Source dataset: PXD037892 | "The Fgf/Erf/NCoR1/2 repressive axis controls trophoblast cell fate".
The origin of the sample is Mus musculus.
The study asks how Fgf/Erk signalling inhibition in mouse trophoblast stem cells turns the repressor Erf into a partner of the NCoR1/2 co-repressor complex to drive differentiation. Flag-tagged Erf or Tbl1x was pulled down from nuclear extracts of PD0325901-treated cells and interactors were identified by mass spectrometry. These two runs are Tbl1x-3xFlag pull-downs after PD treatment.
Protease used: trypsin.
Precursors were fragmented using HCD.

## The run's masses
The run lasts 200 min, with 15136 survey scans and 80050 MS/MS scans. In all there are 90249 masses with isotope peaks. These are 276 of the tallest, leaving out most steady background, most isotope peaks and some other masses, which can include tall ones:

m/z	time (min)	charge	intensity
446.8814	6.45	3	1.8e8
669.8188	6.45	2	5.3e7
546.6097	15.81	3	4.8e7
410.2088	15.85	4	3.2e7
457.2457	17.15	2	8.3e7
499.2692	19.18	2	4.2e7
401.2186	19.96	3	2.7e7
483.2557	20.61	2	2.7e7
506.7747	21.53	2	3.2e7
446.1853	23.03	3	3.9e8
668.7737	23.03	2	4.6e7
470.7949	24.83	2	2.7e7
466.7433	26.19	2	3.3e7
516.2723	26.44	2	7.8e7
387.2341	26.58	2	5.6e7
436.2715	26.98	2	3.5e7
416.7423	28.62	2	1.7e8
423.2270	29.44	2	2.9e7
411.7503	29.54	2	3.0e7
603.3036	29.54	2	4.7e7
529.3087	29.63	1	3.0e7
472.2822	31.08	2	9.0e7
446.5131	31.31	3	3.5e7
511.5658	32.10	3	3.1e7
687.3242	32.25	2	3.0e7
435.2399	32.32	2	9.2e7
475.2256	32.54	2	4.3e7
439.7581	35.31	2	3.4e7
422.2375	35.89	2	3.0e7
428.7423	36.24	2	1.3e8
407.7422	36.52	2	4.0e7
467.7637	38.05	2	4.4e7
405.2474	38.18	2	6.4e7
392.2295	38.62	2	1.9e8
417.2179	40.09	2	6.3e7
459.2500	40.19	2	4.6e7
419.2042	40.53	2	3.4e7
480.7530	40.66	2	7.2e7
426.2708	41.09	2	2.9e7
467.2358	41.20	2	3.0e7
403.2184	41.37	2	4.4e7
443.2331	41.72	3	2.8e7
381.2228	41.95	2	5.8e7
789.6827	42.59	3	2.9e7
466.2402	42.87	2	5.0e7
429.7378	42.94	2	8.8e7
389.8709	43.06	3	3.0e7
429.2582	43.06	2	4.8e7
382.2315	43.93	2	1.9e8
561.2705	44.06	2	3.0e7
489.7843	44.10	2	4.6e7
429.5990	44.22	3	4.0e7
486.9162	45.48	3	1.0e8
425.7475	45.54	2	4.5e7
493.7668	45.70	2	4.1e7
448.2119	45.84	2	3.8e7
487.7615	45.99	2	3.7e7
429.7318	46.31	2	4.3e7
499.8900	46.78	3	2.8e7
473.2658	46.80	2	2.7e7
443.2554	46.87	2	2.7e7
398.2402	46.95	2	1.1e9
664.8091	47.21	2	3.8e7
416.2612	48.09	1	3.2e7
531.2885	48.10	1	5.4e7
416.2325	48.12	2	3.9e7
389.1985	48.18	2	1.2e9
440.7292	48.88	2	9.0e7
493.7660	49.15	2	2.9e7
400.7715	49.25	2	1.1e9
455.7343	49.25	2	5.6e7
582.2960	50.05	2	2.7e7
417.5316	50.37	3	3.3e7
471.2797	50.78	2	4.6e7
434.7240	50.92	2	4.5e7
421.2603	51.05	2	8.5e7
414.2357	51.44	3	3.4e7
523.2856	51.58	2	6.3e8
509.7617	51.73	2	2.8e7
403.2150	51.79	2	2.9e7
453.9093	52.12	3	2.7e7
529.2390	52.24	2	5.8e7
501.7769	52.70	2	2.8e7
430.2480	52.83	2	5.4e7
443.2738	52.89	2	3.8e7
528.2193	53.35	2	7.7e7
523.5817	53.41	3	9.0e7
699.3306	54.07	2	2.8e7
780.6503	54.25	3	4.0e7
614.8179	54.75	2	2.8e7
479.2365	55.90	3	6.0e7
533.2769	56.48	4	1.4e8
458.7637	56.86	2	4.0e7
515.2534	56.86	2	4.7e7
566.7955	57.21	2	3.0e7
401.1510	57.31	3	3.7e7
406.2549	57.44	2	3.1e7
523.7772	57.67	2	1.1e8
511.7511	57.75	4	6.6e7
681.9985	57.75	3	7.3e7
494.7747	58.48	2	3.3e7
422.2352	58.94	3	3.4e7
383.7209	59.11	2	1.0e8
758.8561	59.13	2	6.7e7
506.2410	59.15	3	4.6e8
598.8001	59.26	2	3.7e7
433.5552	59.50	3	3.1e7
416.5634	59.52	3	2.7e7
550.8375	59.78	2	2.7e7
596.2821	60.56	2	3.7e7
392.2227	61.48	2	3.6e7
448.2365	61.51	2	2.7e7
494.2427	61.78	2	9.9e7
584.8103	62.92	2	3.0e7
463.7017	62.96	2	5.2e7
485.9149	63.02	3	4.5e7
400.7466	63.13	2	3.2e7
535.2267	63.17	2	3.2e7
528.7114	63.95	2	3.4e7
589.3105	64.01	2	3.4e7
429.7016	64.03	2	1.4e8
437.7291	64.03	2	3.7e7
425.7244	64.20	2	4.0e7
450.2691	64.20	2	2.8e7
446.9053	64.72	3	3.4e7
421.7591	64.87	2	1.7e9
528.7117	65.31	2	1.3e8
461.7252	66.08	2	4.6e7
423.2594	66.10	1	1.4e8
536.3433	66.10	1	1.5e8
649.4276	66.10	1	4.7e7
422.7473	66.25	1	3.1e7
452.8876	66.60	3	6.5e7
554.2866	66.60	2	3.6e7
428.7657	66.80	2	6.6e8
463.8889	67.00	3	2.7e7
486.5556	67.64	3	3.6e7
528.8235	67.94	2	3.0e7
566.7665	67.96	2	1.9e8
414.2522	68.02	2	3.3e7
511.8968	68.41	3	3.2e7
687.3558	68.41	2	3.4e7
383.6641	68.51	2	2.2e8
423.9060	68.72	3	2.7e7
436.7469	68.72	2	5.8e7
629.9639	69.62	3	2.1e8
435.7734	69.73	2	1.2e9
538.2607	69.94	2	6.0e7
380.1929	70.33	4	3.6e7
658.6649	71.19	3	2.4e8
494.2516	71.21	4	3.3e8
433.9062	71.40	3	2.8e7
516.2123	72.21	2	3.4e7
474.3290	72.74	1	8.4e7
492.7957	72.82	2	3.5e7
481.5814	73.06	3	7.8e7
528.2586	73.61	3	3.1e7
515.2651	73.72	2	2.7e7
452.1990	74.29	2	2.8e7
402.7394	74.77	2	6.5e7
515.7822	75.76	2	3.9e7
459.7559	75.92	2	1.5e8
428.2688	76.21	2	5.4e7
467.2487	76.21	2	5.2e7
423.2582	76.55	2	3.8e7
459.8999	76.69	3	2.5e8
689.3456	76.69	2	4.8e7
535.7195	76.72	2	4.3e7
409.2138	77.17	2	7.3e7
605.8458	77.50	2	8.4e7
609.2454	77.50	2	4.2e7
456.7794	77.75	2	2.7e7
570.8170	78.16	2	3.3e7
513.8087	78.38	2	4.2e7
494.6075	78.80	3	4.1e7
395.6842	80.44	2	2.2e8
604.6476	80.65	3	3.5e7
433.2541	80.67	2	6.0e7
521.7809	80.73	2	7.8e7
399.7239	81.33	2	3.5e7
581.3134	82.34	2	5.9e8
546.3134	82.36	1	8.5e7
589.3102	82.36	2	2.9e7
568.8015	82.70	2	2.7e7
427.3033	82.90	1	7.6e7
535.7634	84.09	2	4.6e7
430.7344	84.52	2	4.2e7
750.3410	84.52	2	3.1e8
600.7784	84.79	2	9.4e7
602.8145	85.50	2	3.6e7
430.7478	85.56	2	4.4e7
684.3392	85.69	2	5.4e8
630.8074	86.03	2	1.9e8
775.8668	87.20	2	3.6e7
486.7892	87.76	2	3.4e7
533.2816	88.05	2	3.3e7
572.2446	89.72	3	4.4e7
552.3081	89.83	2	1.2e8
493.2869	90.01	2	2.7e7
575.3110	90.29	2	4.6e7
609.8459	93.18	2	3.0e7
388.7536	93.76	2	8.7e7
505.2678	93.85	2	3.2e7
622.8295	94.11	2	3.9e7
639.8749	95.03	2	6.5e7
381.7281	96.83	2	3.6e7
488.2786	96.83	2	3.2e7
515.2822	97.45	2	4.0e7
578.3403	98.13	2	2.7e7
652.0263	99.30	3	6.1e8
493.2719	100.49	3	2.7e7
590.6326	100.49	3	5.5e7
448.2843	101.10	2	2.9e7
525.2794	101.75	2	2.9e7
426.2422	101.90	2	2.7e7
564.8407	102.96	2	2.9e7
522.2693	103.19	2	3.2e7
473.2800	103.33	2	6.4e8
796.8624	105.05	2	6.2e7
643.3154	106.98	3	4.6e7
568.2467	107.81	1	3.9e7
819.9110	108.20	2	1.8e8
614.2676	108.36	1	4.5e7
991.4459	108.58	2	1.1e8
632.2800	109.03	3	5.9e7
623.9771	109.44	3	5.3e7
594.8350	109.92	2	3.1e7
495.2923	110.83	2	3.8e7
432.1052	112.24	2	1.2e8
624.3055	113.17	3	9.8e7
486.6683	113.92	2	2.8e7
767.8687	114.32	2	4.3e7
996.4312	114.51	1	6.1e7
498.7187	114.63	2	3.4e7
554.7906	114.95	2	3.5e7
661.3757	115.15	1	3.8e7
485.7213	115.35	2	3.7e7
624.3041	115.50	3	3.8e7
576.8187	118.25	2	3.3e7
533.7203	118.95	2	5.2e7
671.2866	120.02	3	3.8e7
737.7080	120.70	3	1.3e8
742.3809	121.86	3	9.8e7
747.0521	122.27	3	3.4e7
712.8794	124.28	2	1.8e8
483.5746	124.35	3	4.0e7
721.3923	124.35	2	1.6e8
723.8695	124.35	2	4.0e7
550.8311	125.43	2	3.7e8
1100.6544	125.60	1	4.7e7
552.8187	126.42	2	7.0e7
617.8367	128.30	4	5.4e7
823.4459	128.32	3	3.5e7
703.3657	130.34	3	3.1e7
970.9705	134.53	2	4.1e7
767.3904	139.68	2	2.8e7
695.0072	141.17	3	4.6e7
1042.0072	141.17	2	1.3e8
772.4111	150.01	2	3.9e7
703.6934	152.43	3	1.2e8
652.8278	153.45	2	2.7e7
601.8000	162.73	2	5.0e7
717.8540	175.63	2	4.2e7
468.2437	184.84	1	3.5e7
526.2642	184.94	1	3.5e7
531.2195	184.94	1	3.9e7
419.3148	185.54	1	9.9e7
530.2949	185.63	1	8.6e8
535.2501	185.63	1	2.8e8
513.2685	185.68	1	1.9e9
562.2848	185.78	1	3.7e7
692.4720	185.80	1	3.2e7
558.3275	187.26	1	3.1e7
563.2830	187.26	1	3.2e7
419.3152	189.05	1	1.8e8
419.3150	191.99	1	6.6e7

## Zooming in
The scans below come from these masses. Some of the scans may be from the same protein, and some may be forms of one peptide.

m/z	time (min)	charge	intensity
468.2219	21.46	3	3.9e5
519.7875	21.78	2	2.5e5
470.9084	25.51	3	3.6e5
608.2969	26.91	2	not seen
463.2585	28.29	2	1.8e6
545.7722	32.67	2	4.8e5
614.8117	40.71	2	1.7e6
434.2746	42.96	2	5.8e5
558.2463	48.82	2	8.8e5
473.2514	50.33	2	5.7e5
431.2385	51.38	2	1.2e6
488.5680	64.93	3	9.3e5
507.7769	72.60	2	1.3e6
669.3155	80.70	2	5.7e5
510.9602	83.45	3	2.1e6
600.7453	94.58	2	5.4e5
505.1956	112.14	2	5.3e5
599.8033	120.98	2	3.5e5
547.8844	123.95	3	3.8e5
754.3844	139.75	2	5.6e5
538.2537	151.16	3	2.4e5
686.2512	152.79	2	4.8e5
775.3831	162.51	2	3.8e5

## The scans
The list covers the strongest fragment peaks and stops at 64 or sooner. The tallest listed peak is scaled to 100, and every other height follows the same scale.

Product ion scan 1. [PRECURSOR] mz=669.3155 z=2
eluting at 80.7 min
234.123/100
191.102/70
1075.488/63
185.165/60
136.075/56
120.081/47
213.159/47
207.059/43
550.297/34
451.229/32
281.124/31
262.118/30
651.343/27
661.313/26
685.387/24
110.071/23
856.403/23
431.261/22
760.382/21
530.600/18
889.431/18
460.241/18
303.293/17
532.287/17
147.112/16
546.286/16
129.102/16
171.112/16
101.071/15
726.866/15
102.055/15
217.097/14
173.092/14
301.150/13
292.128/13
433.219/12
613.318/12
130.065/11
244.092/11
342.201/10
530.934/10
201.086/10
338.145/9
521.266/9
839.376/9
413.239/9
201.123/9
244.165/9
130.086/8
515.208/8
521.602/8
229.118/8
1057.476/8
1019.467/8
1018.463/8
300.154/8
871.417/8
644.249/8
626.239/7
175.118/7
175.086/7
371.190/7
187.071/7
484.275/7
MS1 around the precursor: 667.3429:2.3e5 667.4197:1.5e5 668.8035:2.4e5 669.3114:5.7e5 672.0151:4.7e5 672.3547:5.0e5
Peaks accounted for: no assignments
Best match: none found
A peptide near this m/z would explain some peaks: NFGEEVDDGNLK (2+, m/z 668.80): y1 147.112, b2 262.118, y4 431.261, y5 546.286, y6 661.313, y7 760.382, y8 889.431, y9 1018.463, y10 1075.488

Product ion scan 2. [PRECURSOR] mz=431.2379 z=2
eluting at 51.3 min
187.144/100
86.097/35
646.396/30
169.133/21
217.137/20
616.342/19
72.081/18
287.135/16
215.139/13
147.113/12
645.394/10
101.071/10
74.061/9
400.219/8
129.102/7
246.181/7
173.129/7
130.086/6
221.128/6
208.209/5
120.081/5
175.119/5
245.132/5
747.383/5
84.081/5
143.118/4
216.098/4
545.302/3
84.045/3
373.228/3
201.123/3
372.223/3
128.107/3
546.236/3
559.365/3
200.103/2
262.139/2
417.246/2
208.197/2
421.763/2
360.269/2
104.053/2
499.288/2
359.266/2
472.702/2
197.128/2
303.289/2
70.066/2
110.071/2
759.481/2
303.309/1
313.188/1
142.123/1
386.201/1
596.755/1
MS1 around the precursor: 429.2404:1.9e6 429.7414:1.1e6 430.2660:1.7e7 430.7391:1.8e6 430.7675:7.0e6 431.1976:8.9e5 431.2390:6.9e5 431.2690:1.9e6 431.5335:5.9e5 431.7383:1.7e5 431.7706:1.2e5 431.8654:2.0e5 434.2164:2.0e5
Peaks accounted for:
175.119  y1 +R
417.246  y3 +IE
545.302  y4 +Q
616.342  y5 +A
747.383  y6 +M
245.132  b2 +IM
287.135  y2-NH3
400.219  y3-NH3
217.137  a2
313.188  internal AQI
84.045  imm. E-H2O
86.097  imm. L/I
101.071  imm. Q
104.053  imm. M
Best match: IMAQIER as its M+1 isotope
Confidence in the match: 80%

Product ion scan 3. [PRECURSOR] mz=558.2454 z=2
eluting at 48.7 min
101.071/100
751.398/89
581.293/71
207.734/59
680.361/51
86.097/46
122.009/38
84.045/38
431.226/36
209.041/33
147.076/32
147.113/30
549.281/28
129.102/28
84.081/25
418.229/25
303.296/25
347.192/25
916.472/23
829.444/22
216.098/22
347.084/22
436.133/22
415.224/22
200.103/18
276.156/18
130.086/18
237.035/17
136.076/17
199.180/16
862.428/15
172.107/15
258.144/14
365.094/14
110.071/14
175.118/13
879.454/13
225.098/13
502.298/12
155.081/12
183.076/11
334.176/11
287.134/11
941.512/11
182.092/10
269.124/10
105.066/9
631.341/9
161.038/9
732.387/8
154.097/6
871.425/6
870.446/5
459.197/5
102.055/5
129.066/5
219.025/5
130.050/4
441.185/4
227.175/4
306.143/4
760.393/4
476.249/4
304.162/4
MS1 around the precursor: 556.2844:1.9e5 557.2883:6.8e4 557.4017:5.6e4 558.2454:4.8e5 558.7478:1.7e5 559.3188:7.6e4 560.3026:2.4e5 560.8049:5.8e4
Peaks accounted for:
147.113  y1 +K
276.156  y2 +E
347.192  y3 +A
418.229  y4 +A
581.293  y5 +Y
680.361  y6 +V
751.398  y7 +A
879.454  y8 +Q
237.035  b2 +C(mmts)S
365.094  b3 +Q
436.133  b4 +A
129.102  y1-H2O
130.086  y1-NH3
258.144  y2-H2O
862.428  y8-NH3
431.226  y8-H2O++
219.025  b2-H2O
347.084  b3-H2O
122.009  a1
209.041  a2
172.107  internal QA-CO
200.103  internal QA
216.098  internal SQ
269.124  internal SQA-H2O
287.134  internal SQA
306.143  internal YAA
334.176  internal AVY
84.045  imm. E-H2O
84.081  imm. K-NH3
101.071  imm. Q
102.055  imm. E
136.076  imm. Y
Best match: C(mmts)SQAVYAAEK
Confidence in the match: 99%

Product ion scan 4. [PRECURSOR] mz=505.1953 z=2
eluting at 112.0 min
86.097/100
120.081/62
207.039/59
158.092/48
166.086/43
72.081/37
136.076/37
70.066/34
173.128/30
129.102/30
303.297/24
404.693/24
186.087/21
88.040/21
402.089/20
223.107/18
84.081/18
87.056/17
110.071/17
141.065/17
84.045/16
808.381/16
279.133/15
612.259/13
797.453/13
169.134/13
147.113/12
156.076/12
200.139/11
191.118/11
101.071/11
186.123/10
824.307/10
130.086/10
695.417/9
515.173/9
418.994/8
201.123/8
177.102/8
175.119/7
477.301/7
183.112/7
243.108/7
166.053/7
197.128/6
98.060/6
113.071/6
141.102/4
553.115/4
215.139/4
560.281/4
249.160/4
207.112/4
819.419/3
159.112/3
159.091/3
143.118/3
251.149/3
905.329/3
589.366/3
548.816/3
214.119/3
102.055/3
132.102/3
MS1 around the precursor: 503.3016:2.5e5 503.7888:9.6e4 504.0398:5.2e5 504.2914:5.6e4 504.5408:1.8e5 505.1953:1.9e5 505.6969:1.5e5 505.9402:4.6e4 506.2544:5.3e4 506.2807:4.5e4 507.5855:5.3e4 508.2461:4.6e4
Peaks accounted for:
166.086  y1 +F
223.107  y2 +G
560.281  y5 +HLS
824.307  y7 +C(mmts)D
186.087  b2 +NA
87.056  a1
158.092  a2
402.089  internal C(mmts)DH
515.173  internal C(mmts)DHL
86.097  imm. L/I
88.040  imm. D
110.071  imm. H
120.081  imm. F
Best match: NAC(mmts)DHLSGF
Confidence in the match: 25%

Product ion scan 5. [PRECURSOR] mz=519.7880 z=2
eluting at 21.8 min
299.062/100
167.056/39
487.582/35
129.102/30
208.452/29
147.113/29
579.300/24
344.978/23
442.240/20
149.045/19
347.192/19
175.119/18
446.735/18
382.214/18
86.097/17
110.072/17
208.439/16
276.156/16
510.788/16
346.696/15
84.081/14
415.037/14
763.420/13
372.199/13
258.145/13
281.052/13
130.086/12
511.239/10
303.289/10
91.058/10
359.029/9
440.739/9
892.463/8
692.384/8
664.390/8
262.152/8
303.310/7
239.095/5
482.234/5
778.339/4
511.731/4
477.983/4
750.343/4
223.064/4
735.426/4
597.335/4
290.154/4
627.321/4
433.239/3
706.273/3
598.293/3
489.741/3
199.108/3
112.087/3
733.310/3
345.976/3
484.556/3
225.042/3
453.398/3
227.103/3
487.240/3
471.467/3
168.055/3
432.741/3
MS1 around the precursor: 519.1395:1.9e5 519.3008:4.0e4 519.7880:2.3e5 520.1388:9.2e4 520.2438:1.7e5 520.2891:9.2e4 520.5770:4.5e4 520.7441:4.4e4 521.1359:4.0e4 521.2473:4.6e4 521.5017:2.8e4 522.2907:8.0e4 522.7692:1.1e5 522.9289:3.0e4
Peaks accounted for:
147.113  y1 +K
276.156  y2 +E
347.192  y3 +A
597.335  y5 +HI
442.240  b4
579.300  b5 +H
290.154  b5++
692.384  b6 +I
346.696  b6++
763.420  b7 +A
382.214  b7++
892.463  b8 +E
446.735  b8++
129.102  y1-H2O
130.086  y1-NH3
258.145  y2-H2O
664.390  a6
735.426  a7
510.788  prec-H2O++
84.081  imm. K-NH3
86.097  imm. L/I
110.072  imm. H
112.087  imm. R-NH3
Best match: RLGDHIAEK
Confidence in the match: 98%

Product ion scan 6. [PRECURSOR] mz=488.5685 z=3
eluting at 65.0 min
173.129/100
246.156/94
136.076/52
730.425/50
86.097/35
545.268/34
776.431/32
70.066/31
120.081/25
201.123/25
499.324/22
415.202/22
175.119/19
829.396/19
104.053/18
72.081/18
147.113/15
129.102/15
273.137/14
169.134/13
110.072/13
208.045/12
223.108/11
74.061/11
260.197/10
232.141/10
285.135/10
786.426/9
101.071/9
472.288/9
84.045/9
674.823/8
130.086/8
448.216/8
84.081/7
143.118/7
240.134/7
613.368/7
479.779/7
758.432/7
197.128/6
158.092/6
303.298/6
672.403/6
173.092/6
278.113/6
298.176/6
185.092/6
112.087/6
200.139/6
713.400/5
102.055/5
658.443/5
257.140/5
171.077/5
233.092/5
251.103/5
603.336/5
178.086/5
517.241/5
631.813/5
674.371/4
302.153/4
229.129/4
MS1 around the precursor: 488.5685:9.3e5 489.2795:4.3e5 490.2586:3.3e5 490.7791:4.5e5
Peaks accounted for:
175.119  y1 +R
302.153  y5++
829.396  y7 +PE
415.202  y7++
251.103  b2 +YS
158.092  y1-NH3
233.092  b2-H2O
223.108  a2
70.066  imm. P
72.081  imm. V
74.061  imm. T
84.045  imm. E-H2O
102.055  imm. E
110.072  imm. H
112.087  imm. R-NH3
120.081  imm. F
136.076  imm. Y
Best match: YSTSPVPEHFGSR
Confidence in the match: 90%

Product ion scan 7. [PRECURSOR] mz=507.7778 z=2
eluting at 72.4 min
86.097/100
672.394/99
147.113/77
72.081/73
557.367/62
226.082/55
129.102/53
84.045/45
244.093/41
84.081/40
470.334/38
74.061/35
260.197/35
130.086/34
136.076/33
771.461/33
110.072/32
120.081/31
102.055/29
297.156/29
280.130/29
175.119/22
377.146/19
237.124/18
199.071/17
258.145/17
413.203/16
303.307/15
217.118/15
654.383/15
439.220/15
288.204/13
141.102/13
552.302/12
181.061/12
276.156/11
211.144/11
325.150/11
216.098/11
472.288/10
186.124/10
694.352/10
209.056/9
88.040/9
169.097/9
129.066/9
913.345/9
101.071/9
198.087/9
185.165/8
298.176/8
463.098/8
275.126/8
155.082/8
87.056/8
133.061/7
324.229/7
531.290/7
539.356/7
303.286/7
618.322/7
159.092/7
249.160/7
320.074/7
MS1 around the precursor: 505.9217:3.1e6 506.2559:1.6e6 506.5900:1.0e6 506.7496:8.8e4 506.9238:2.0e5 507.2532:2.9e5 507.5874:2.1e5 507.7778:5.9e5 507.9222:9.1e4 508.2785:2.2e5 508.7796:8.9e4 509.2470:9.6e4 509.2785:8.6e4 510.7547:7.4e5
Peaks accounted for:
147.113  y1 +K
260.197  y2 +L
470.334  y4 +PL
557.367  y5 +S
672.394  y6 +D
771.461  y7 +V
244.093  b2 +EN
129.102  y1-H2O
130.086  y1-NH3
539.356  y5-H2O
654.383  y6-H2O
226.082  b2-H2O
325.150  b3-H2O
102.055  a1
216.098  a2
211.144  internal PL
298.176  internal SPL
324.229  internal PLL
413.203  internal DSPL
72.081  imm. V
84.045  imm. E-H2O
84.081  imm. K-NH3
86.097  imm. L/I
87.056  imm. N
88.040  imm. D
Best match: ENVDSPLLK
Confidence in the match: 99%

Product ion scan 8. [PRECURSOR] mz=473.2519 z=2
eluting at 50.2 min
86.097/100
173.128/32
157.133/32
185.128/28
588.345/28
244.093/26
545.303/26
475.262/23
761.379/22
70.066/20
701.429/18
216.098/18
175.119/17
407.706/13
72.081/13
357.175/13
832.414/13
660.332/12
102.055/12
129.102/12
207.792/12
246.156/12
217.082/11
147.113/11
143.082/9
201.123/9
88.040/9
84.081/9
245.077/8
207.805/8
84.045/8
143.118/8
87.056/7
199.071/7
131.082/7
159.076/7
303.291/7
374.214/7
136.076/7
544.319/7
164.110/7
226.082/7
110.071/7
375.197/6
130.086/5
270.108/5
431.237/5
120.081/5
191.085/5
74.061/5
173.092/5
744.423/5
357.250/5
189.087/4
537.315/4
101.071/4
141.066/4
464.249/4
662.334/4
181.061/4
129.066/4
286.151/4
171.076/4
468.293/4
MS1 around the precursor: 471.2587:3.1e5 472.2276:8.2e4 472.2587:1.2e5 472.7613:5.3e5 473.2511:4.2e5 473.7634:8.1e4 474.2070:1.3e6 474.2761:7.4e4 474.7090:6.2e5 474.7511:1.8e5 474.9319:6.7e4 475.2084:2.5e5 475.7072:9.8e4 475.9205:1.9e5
Peaks accounted for:
175.119  y1 +R
246.156  y2 +A
375.197  y3 +E
545.303  y5 +GI
660.332  y6 +D
761.379  y7 +T
832.414  y8 +A
185.128  b2 +IA
407.706  y8-H2O++
157.133  a2
464.249  prec-H2O++
74.061  imm. T
84.045  imm. E-H2O
86.097  imm. L/I
88.040  imm. D
102.055  imm. E
Best match: IATDGIEAR
Confidence in the match: 99%

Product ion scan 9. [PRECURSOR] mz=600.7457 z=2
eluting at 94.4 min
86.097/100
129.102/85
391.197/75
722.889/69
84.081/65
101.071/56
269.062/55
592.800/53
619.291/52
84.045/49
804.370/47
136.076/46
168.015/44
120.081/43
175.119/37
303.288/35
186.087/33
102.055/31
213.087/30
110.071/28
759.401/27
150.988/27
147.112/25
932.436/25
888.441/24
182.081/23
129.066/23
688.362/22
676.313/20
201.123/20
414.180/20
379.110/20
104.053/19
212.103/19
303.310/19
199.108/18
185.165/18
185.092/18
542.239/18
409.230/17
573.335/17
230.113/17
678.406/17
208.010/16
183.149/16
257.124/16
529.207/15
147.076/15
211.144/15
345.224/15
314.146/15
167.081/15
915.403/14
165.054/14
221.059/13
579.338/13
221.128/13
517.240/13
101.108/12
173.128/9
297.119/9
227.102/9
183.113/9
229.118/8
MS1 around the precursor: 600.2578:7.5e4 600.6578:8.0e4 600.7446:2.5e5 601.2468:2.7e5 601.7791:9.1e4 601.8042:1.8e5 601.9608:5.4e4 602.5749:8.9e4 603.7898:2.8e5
Peaks accounted for:
168.015  y1 +C(mmts)
269.062  y2 +T
391.197  b3 +KFD
619.291  b5 +PM
676.313  b6 +G
804.370  b7 +Q
932.436  b8 +Q
517.240  b9++ +T
379.110  y3-H2O
915.403  b8-NH3
101.108  a1
314.146  internal GQQ
414.180  internal PMGQ
542.239  internal PMGQQ
84.045  imm. Q-NH3
84.081  imm. K-NH3
101.071  imm. Q
104.053  imm. M
120.081  imm. F
Best match: KFDPMGQQTC(mmts)
Confidence in the match: 99%

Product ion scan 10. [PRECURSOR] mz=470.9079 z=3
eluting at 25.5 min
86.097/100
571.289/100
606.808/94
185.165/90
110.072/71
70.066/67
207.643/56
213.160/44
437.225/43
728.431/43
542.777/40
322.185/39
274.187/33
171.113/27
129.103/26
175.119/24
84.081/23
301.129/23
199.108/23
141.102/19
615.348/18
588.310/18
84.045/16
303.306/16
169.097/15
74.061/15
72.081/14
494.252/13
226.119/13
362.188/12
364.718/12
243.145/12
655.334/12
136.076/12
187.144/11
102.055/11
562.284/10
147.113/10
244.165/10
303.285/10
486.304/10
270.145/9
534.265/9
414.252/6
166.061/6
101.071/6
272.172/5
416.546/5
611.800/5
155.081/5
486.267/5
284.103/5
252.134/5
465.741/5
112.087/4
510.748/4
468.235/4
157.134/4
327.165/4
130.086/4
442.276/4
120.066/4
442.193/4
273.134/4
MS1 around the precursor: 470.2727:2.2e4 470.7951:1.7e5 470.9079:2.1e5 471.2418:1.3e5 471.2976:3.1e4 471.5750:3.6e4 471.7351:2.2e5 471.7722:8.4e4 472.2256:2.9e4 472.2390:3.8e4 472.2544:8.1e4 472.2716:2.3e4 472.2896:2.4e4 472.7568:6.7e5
Peaks accounted for:
175.119  y1 +R
272.172  y2 +P
322.185  y5++ +SQR
465.741  y8++ +TAD
494.252  y9++ +G
542.777  y10++ +P
571.289  y11++ +G
606.808  y12++ +A
655.334  y13++ +P
437.225  y13+++
199.108  b2 +TP
270.145  b3 +A
327.165  b4 +G
534.265  y10-NH3++
562.284  y11-H2O++
252.134  b3-H2O
74.061  a1
171.113  a2
226.119  internal PAG
442.193  internal PGTAD
70.066  imm. P
84.045  imm. Q-NH3
101.071  imm. Q
112.087  imm. R-NH3
Best match: TPAGPGTADSQRPR
Confidence in the match: 99%

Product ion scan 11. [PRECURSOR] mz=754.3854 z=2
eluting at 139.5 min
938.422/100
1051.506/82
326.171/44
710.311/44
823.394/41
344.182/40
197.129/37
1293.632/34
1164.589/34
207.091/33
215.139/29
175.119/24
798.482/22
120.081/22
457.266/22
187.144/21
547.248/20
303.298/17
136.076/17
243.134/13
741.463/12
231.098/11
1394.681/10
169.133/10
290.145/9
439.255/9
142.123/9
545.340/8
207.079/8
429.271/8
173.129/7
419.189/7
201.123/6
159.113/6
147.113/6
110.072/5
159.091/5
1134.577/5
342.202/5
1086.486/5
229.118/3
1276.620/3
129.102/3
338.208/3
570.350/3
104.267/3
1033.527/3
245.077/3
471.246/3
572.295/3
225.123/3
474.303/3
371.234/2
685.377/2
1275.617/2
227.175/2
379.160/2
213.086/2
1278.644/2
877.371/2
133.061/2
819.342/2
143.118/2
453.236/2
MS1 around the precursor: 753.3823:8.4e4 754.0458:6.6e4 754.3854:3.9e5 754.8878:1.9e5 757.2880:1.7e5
Peaks accounted for:
175.119  y1 +R
290.145  y2 +D
419.189  y3 +E
547.248  y4 +Q
710.311  y5 +Y
823.394  y6 +L
938.422  y7 +D
1051.506  y8 +L
1164.589  y9 +L
1293.632  y10 +E
1394.681  y11 +T
215.139  b2 +LT
344.182  b3 +E
457.266  b4 +L
570.350  b5 +L
685.377  b6 +D
1275.617  y10-H2O
197.129  b2-H2O
326.171  b3-H2O
439.255  b4-H2O
187.144  a2
429.271  a4
201.123  internal LD-CO
213.086  internal TE-H2O
225.123  internal EL-H2O
227.175  internal LL
229.118  internal LD
231.098  internal TE
243.134  internal EL
245.077  internal ED
342.202  internal LLD
471.246  internal ELLD
136.076  imm. Y
1276.620  y10-H2O 13C
Best match: LTELLDLYQEDR
Confidence in the match: 99%

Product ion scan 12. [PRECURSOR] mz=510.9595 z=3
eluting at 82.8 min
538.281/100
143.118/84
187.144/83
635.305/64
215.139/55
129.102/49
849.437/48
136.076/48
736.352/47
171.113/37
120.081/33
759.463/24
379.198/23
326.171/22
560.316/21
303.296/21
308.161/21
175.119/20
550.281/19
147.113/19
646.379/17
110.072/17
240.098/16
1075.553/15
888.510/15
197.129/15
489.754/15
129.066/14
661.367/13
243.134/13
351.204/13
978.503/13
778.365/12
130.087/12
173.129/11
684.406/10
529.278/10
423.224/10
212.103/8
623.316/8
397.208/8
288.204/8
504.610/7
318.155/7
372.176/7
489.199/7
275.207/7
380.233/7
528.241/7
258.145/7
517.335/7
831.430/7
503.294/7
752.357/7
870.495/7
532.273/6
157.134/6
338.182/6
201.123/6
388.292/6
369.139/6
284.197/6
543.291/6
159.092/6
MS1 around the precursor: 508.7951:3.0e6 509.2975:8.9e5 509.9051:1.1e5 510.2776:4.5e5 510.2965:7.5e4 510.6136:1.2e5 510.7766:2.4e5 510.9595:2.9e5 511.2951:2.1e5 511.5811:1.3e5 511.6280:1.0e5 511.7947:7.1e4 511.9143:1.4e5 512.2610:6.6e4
Peaks accounted for:
175.119  y1 +R
503.294  y4 +NLT
560.316  y5 +G
661.367  y6 +T
978.503  y9 +PGY
489.754  y9++
1075.553  y10 +P
538.281  y10++
215.139  b2 +TL
543.291  y5-NH3
529.278  y10-H2O++
197.129  b2-H2O
187.144  a2
380.233  internal KPPG
136.076  imm. Y
Best match: TLLKPPGYTGNLTR
Confidence in the match: 99%

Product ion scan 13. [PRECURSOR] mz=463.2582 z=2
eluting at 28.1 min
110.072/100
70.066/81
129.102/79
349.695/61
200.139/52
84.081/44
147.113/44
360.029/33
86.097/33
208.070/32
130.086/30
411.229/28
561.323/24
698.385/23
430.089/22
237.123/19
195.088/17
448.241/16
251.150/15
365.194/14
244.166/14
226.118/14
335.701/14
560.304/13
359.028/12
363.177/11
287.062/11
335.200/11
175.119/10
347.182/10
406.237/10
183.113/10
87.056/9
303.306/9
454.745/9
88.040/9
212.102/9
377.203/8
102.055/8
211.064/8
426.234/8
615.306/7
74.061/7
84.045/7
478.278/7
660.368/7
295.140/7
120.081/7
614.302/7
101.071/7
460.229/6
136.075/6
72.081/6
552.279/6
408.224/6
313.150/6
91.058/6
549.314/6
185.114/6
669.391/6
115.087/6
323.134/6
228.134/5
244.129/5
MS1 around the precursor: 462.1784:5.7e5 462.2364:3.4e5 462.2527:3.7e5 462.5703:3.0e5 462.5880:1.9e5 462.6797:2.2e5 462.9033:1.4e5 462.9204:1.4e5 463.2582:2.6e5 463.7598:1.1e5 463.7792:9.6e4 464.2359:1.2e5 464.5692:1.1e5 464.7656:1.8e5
Peaks accounted for:
147.113  y1 +K
377.203  y3 +TE
448.241  y4 +A
561.323  y5 +L
698.385  y6 +H
349.695  y6++
406.237  y7++ +L
228.134  b2 +NL
365.194  b3 +H
478.278  b4 +L
549.314  b5 +A
129.102  y1-H2O
130.086  y1-NH3
347.182  b3-H2O
87.056  a1
200.139  a2
454.745  prec-NH3++
251.150  internal LH
74.061  imm. T
84.045  imm. E-H2O
84.081  imm. K-NH3
86.097  imm. L/I
102.055  imm. E
110.072  imm. H
Best match: NLHLATEK
Confidence in the match: 99%

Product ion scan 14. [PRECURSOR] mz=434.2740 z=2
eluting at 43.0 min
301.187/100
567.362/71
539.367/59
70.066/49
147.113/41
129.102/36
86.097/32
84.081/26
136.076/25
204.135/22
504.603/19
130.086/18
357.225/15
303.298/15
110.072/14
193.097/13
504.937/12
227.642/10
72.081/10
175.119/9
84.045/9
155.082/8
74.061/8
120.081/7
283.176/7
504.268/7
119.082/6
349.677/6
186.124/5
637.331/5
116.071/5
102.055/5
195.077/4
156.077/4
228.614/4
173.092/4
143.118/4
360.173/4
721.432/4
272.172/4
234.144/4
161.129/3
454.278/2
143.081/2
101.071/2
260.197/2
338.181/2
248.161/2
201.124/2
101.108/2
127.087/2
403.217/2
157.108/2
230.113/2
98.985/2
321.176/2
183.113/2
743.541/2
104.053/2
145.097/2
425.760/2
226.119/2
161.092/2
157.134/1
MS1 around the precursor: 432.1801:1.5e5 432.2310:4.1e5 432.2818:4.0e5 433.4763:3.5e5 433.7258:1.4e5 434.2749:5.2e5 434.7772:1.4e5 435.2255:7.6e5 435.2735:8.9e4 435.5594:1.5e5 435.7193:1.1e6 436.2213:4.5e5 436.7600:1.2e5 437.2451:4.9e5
Peaks accounted for:
147.113  y1 +K
204.135  y2 +G
301.187  y3 +P
357.225  b3 +RSL
454.278  b4 +P
227.642  b4++
567.362  b5 +I
721.432  b7 +PG
129.102  y1-H2O
130.086  y1-NH3
186.124  y2-H2O
283.176  y3-H2O
539.367  a5
425.760  prec-NH3++
127.087  internal PG-CO
155.082  internal PG
183.113  internal SL-H2O
201.124  internal SL
70.066  imm. P
84.081  imm. K-NH3
86.097  imm. L/I
101.108  imm. K
Best match: RSLPIPGK
Confidence in the match: 98%

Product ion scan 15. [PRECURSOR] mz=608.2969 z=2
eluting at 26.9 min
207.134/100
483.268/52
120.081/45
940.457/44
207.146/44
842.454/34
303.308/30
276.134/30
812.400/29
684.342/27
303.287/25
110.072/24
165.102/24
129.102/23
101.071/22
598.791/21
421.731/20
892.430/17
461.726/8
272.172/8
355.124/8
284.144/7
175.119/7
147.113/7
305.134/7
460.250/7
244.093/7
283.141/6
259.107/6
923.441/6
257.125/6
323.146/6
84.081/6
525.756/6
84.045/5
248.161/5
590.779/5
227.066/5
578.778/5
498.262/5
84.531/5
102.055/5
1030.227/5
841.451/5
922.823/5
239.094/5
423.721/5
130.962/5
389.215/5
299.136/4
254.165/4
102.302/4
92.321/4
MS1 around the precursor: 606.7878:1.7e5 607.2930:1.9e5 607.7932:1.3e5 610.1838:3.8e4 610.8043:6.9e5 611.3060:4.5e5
Peaks accounted for:
175.119  y1 +R
483.268  y4 +PPN
684.342  y6 +SN
812.400  y7 +Q
940.457  y8 +Q
276.134  b2 +FQ
923.441  y8-NH3
461.726  y8-H2O++
525.756  y9-H2O++
259.107  b2-NH3
299.136  internal SNP
84.045  imm. Q-NH3
101.071  imm. Q
120.081  imm. F
Best match: FQQQSNPPNR
Confidence in the match: 90%

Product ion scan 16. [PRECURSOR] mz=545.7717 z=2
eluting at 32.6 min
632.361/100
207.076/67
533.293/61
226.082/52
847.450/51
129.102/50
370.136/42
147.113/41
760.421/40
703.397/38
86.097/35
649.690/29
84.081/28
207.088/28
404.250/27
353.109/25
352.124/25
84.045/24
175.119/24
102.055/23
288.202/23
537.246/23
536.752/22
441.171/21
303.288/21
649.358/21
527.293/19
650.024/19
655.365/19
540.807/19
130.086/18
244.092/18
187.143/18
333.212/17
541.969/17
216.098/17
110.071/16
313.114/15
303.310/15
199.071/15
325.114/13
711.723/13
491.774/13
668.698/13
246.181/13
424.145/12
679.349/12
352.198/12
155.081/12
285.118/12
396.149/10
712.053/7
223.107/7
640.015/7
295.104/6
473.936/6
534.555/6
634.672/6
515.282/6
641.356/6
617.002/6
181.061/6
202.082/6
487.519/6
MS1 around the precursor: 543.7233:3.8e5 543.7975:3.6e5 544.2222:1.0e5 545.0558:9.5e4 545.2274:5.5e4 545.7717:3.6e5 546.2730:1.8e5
Peaks accounted for:
147.113  y1 +K
246.181  y2 +V
333.212  y3 +S
404.250  y4 +A
533.293  y5 +E
632.361  y6 +V
703.397  y7 +A
760.421  y8 +G
847.450  y9 +S
244.092  b2 +EN
129.102  y1-H2O
130.086  y1-NH3
515.282  y5-H2O
226.082  b2-H2O
313.114  b3-H2O
370.136  b4-H2O
441.171  b5-H2O
102.055  a1
216.098  a2
202.082  internal NS
84.045  imm. E-H2O
84.081  imm. K-NH3
Best match: ENSGAVEASVK
Confidence in the match: 99%

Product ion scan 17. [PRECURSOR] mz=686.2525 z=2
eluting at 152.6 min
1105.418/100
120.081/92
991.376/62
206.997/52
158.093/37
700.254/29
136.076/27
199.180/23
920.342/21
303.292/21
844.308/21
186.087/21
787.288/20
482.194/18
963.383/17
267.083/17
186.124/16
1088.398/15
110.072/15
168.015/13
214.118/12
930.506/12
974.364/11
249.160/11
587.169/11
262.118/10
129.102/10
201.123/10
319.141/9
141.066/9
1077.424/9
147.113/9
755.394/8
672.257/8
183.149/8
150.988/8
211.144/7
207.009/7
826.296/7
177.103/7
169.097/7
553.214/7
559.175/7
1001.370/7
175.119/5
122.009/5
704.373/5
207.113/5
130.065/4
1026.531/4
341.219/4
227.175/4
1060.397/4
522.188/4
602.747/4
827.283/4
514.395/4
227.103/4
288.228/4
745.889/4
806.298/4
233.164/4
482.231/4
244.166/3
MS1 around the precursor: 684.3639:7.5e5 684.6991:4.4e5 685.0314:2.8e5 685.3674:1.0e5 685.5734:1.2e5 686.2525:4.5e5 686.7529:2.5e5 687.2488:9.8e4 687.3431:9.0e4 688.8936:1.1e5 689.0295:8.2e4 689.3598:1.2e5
Peaks accounted for:
168.015  y1 +C(mmts)
267.083  y2 +V
186.087  b2 +NA
587.169  b5 +C(mmts)DH
700.254  b6 +L
787.288  b7 +S
844.308  b8 +G
991.376  b9 +F
1105.418  b10 +N
553.214  b10++
602.747  b11++ +V
826.296  b8-H2O
827.283  b8-NH3
1088.398  b10-NH3
158.093  a2
559.175  a5
672.257  a6
963.383  a9
1077.424  a10
186.124  internal NV-CO
201.123  internal LS
214.118  internal NV
262.118  internal FN
319.141  internal GFN
110.072  imm. H
120.081  imm. F
Best match: NAC(mmts)DHLSGFNVC(mmts)
Confidence in the match: 99%

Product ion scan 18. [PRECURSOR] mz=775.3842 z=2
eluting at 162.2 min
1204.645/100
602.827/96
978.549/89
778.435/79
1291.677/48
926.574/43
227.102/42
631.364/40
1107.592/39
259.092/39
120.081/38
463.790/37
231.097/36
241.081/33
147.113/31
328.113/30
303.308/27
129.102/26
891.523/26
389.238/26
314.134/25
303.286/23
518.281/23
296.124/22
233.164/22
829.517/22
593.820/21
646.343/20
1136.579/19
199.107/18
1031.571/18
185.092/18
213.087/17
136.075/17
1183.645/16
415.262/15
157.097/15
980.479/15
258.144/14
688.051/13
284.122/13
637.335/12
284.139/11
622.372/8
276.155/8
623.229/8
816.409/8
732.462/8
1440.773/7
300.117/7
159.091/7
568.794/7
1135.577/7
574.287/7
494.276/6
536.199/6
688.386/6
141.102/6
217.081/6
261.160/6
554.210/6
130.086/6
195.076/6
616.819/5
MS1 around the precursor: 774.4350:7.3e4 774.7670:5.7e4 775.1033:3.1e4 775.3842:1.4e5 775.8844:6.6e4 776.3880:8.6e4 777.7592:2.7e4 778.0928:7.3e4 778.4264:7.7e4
Peaks accounted for:
147.113  y1 +K
276.155  y2 +E
389.238  y3 +L
518.281  y4 +E
631.364  y5 +L
778.435  y6 +F
891.523  y7 +L
978.549  y8 +S
1107.592  y9 +E
1204.645  y10 +P
602.827  y10++
1291.677  y11 +S
646.343  y11++
259.092  b2 +EE
129.102  y1-H2O
130.086  y1-NH3
258.144  y2-H2O
593.820  y10-H2O++
637.335  y11-H2O++
241.081  b2-H2O
328.113  b3-H2O
554.210  b5-H2O
231.097  a2
157.097  internal SP-CO
185.092  internal SP
199.107  internal PE-CO
217.081  internal ES
227.102  internal PE
233.164  internal LF-CO
261.160  internal LF
296.124  internal ESP-H2O
314.134  internal ESP
574.287  internal PESLF
120.081  imm. F
Best match: EESPESLFLELEK
Confidence in the match: 99%

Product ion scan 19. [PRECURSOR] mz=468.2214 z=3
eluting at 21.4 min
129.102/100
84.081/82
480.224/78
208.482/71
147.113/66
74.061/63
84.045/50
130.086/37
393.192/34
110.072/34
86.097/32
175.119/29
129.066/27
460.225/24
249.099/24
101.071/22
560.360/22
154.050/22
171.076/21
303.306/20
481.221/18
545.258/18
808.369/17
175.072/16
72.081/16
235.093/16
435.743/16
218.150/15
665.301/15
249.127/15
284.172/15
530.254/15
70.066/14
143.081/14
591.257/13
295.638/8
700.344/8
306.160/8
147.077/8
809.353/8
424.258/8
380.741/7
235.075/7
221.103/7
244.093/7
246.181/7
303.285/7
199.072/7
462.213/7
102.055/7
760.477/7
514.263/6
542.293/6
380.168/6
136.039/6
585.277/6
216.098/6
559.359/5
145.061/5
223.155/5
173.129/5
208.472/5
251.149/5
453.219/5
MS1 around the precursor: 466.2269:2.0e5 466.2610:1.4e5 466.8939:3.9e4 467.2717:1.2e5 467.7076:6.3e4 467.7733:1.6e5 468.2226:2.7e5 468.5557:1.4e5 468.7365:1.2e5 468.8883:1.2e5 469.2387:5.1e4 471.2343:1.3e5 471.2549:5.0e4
Peaks accounted for:
175.119  y1 +R
306.160  y2 +M
393.192  y3 +S
480.224  y4 +S
665.301  y6 +GQ
809.353  y8 +GS
530.254  y10++ +HL
216.098  b2 +TN
481.221  b4 +QH
462.213  y4-H2O
591.257  y5-NH3
295.638  y5-H2O++
585.277  y11-H2O++
199.072  b2-NH3
453.219  b9-H2O++
74.061  a1
380.168  internal NQH
84.045  imm. Q-NH3
86.097  imm. L/I
101.071  imm. Q
110.072  imm. H
Best match: TNQHLGSGQSSMR
Confidence in the match: 99%

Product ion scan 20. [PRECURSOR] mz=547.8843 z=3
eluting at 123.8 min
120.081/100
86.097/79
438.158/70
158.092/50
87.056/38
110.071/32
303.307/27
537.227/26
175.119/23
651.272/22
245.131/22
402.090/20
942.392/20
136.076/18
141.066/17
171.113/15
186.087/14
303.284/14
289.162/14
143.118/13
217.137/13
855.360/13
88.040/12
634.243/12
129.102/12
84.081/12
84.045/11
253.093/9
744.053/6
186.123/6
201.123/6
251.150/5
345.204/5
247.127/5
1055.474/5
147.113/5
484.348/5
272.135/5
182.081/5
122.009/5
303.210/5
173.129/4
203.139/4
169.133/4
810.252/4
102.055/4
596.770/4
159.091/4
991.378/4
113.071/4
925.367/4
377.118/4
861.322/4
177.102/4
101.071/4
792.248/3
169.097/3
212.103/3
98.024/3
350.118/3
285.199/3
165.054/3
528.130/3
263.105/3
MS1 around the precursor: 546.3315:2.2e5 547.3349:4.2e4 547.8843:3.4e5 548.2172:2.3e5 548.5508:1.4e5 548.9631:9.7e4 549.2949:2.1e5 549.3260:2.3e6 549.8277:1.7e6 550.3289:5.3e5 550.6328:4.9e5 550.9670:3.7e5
Relative to scan 17, the neutral mass is about 270.14 Da heavier. Recurring here: that scan's b2 and b9. Moved by the same mass: that scan's y1 to 438.158 (y3 here), y2 to 537.227 (y4 here).
Peaks accounted for:
175.119  y1 +R
289.162  y2 +N
438.158  y3 +C(mmts)
537.227  y4 +V
651.272  y5 +N
855.360  y7 +GF
942.392  y8 +S
1055.474  y9 +L
596.770  y10++ +H
186.087  b2 +NA
991.378  b9
272.135  y2-NH3
634.243  y5-NH3
925.367  y8-NH3
87.056  a1
158.092  a2
173.129  internal LS-CO
201.123  internal LS
251.150  internal HL
253.093  internal DH
402.090  internal C(mmts)DH
86.097  imm. L/I
88.040  imm. D
110.071  imm. H
120.081  imm. F
Best match: NAC(mmts)DHLSGFNVC(mmts)NR
Confidence in the match: 99%

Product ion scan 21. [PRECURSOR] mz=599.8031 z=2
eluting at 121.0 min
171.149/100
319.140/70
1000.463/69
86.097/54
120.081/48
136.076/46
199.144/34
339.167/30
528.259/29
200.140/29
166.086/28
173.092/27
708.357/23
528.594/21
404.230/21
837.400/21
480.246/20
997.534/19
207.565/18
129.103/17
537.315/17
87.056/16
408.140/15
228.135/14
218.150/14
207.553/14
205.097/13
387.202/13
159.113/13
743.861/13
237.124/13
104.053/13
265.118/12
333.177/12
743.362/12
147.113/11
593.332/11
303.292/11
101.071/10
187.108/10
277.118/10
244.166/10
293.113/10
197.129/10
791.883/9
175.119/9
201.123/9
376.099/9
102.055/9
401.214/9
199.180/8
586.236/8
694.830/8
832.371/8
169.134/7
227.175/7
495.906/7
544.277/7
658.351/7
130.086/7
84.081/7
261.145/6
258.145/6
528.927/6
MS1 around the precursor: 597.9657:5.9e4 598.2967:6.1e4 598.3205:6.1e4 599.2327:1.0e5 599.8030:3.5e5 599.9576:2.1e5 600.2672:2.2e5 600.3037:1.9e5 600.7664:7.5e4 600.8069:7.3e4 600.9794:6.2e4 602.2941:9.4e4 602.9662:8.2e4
Peaks accounted for:
147.113  y1 +K
218.150  y2 +A
333.177  y3 +D
480.246  y4 +F
593.332  y5 +I
708.357  y6 +D
837.400  y7 +E
1000.463  y8 +Y
199.144  b2 +VV
129.103  y1-H2O
130.086  y1-NH3
200.140  y2-H2O
201.123  y2-NH3
171.149  a2
265.118  internal YE-CO
293.113  internal YE
408.140  internal YED
84.081  imm. K-NH3
86.097  imm. L/I
102.055  imm. E
120.081  imm. F
136.076  imm. Y
Best match: VVYEDIFDAK
Confidence in the match: 99%

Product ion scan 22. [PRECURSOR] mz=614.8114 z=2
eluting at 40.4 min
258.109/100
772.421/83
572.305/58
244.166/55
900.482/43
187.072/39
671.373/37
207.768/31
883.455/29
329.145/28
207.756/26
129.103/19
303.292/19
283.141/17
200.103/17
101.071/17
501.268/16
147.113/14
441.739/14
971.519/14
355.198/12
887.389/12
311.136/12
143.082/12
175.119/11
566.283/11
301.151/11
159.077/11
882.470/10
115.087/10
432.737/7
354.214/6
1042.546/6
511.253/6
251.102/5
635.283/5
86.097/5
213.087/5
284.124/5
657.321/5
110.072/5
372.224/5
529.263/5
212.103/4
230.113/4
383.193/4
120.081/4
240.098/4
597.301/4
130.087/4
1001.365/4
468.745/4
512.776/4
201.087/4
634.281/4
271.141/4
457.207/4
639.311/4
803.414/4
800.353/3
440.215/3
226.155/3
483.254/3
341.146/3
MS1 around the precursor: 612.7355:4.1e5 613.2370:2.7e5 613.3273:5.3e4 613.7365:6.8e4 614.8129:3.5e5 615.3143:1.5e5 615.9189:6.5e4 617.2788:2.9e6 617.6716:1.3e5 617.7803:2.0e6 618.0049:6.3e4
Peaks accounted for:
147.113  y1 +K
244.166  y2 +P
372.224  y3 +Q
501.268  y4 +E
572.305  y5 +A
671.373  y6 +V
772.421  y7 +T
900.482  y8 +Q
971.519  y9 +A
1042.546  y10 +A
187.072  b2 +AD
258.109  b3 +A
329.145  b4 +A
457.207  b5 +Q
657.321  b7 +TV
129.103  y1-H2O
130.087  y1-NH3
226.155  y2-H2O
354.214  y3-H2O
355.198  y3-NH3
483.254  y4-H2O
882.470  y8-H2O
883.455  y8-NH3
441.739  y8-H2O++
512.776  y10-H2O++
240.098  b3-H2O
311.136  b4-H2O
639.311  b7-H2O
159.077  a2
230.113  a3
301.151  a4
115.087  internal AA-CO
143.082  internal AA
200.103  internal AQ
201.087  internal AE
271.141  internal AAQ
101.071  imm. Q
Best match: ADAAQTVAEQPK
Confidence in the match: 99%

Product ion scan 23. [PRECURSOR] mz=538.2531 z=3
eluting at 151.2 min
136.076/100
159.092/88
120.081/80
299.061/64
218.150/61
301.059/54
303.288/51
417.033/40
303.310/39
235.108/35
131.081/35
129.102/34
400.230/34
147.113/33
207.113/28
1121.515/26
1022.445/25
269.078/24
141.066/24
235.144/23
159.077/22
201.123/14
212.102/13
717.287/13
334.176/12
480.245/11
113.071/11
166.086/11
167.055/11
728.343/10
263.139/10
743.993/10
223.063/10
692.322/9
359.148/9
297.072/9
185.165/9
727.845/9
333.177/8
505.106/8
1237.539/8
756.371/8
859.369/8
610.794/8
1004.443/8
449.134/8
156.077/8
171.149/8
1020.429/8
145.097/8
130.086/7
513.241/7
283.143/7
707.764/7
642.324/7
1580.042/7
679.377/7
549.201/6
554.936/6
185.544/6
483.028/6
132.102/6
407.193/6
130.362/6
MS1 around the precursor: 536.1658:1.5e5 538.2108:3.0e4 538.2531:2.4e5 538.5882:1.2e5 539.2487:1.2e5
Against scan 21, the neutral mass is about 414.15 Da heavier. Recurring here: that scan's y1, y2, y3 and y4.
Peaks accounted for:
147.113  y1 +K
218.150  y2 +A
333.177  y3 +D
480.245  y4 +F
1022.445  y8
1121.515  y9 +V
610.794  y10++ +V
692.322  y11++ +Y
727.845  y12++ +A
159.077  b2 +GT
1020.429  b9
129.102  y1-H2O
130.086  y1-NH3
201.123  y2-NH3
1004.443  y8-H2O
141.066  b2-H2O
212.102  b3-H2O
131.081  a2
334.176  internal AYV
120.081  imm. F
136.076  imm. Y
728.343  y12++ 13C
Best match: GTAYVVYEDIFDAK plus a sodium ion in place of a proton (+21.982 Da), site not determined
Confidence in the match: 90%

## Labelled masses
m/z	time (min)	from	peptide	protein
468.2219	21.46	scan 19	TNQHLGSGQSSMR	Tanc1
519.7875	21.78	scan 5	RLGDHIAEK	Virma
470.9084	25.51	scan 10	TPAGPGTADSQRPR	Tanc1
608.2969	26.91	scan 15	FQQQSNPPNR	Tanc1
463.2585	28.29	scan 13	NLHLATEK	Gtse1
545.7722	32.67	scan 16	ENSGAVEASVK	Virma
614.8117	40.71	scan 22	ADAAQTVAEQPK	Gtse1
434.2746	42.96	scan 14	RSLPIPGK	Gtse1
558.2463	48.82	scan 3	C(mmts)SQAVYAAEK	Csrp1
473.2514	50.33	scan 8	IATDGIEAR	Ppp1r13l
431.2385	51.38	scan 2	IMAQIER as its M+1 isotope (uncertain)	Smarca5 (or a close relative), if the peptide is right
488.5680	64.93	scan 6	YSTSPVPEHFGSR	Ppp1r13l
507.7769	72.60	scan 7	ENVDSPLLK	Gtse1
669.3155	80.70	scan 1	unknown	-
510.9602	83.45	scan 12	TLLKPPGYTGNLTR	Gtse1
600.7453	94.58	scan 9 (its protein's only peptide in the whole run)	KFDPMGQQTC(mmts)	Nop10 (rests on one peptide)
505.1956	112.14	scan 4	NAC(mmts)DHLSGF (only a guess)	Sf3b6, if the peptide is right
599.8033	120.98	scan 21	VVYEDIFDAK	Sf3b6
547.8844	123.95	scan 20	NAC(mmts)DHLSGFNVC(mmts)NR	Sf3b6
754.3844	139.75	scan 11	LTELLDLYQEDR	Virma
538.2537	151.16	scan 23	GTAYVVYEDIFDAK, carrying a sodium ion in place of a proton (+21.982 Da) at an undetermined site	Sf3b6
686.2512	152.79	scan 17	NAC(mmts)DHLSGFNVC(mmts)	Sf3b6
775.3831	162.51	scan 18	EESPESLFLELEK	Virma

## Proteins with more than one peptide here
- Scans 5, 11, 16 and 18: 4 peptides of Protein virilizer homolog (Virma, A2AIV2). These scans cover residues 374-396, 568-576 and 1445-1457 of its 1811 residues.
- Scans 6 and 8: 2 peptides of RelA-associated inhibitor (Ppp1r13l, Q5I1X5). These scans cover residues 70-82 and 88-96 of its 824 residues.
- Scans 7, 12, 13, 14 and 22: 5 peptides of G2 and S phase-expressed protein 1 (Gtse1, Q8R080). These scans cover residues 230-237, 282-289, 295-308, 382-393 and 732-740 of its 741 residues.
- Scans 10, 15 and 19: 3 peptides of Protein TANC1 (Tanc1, Q0VGY8). These scans cover residues 475-488, 1533-1545 and 1730-1739 of its 1856 residues.
- Scans 17, 20, 21 and 23: 4 peptides of Splicing factor 3B subunit 6 (Sf3b6, P59708). These scans cover residues 58-85 of its 125 residues. Scan 4 may belong here too.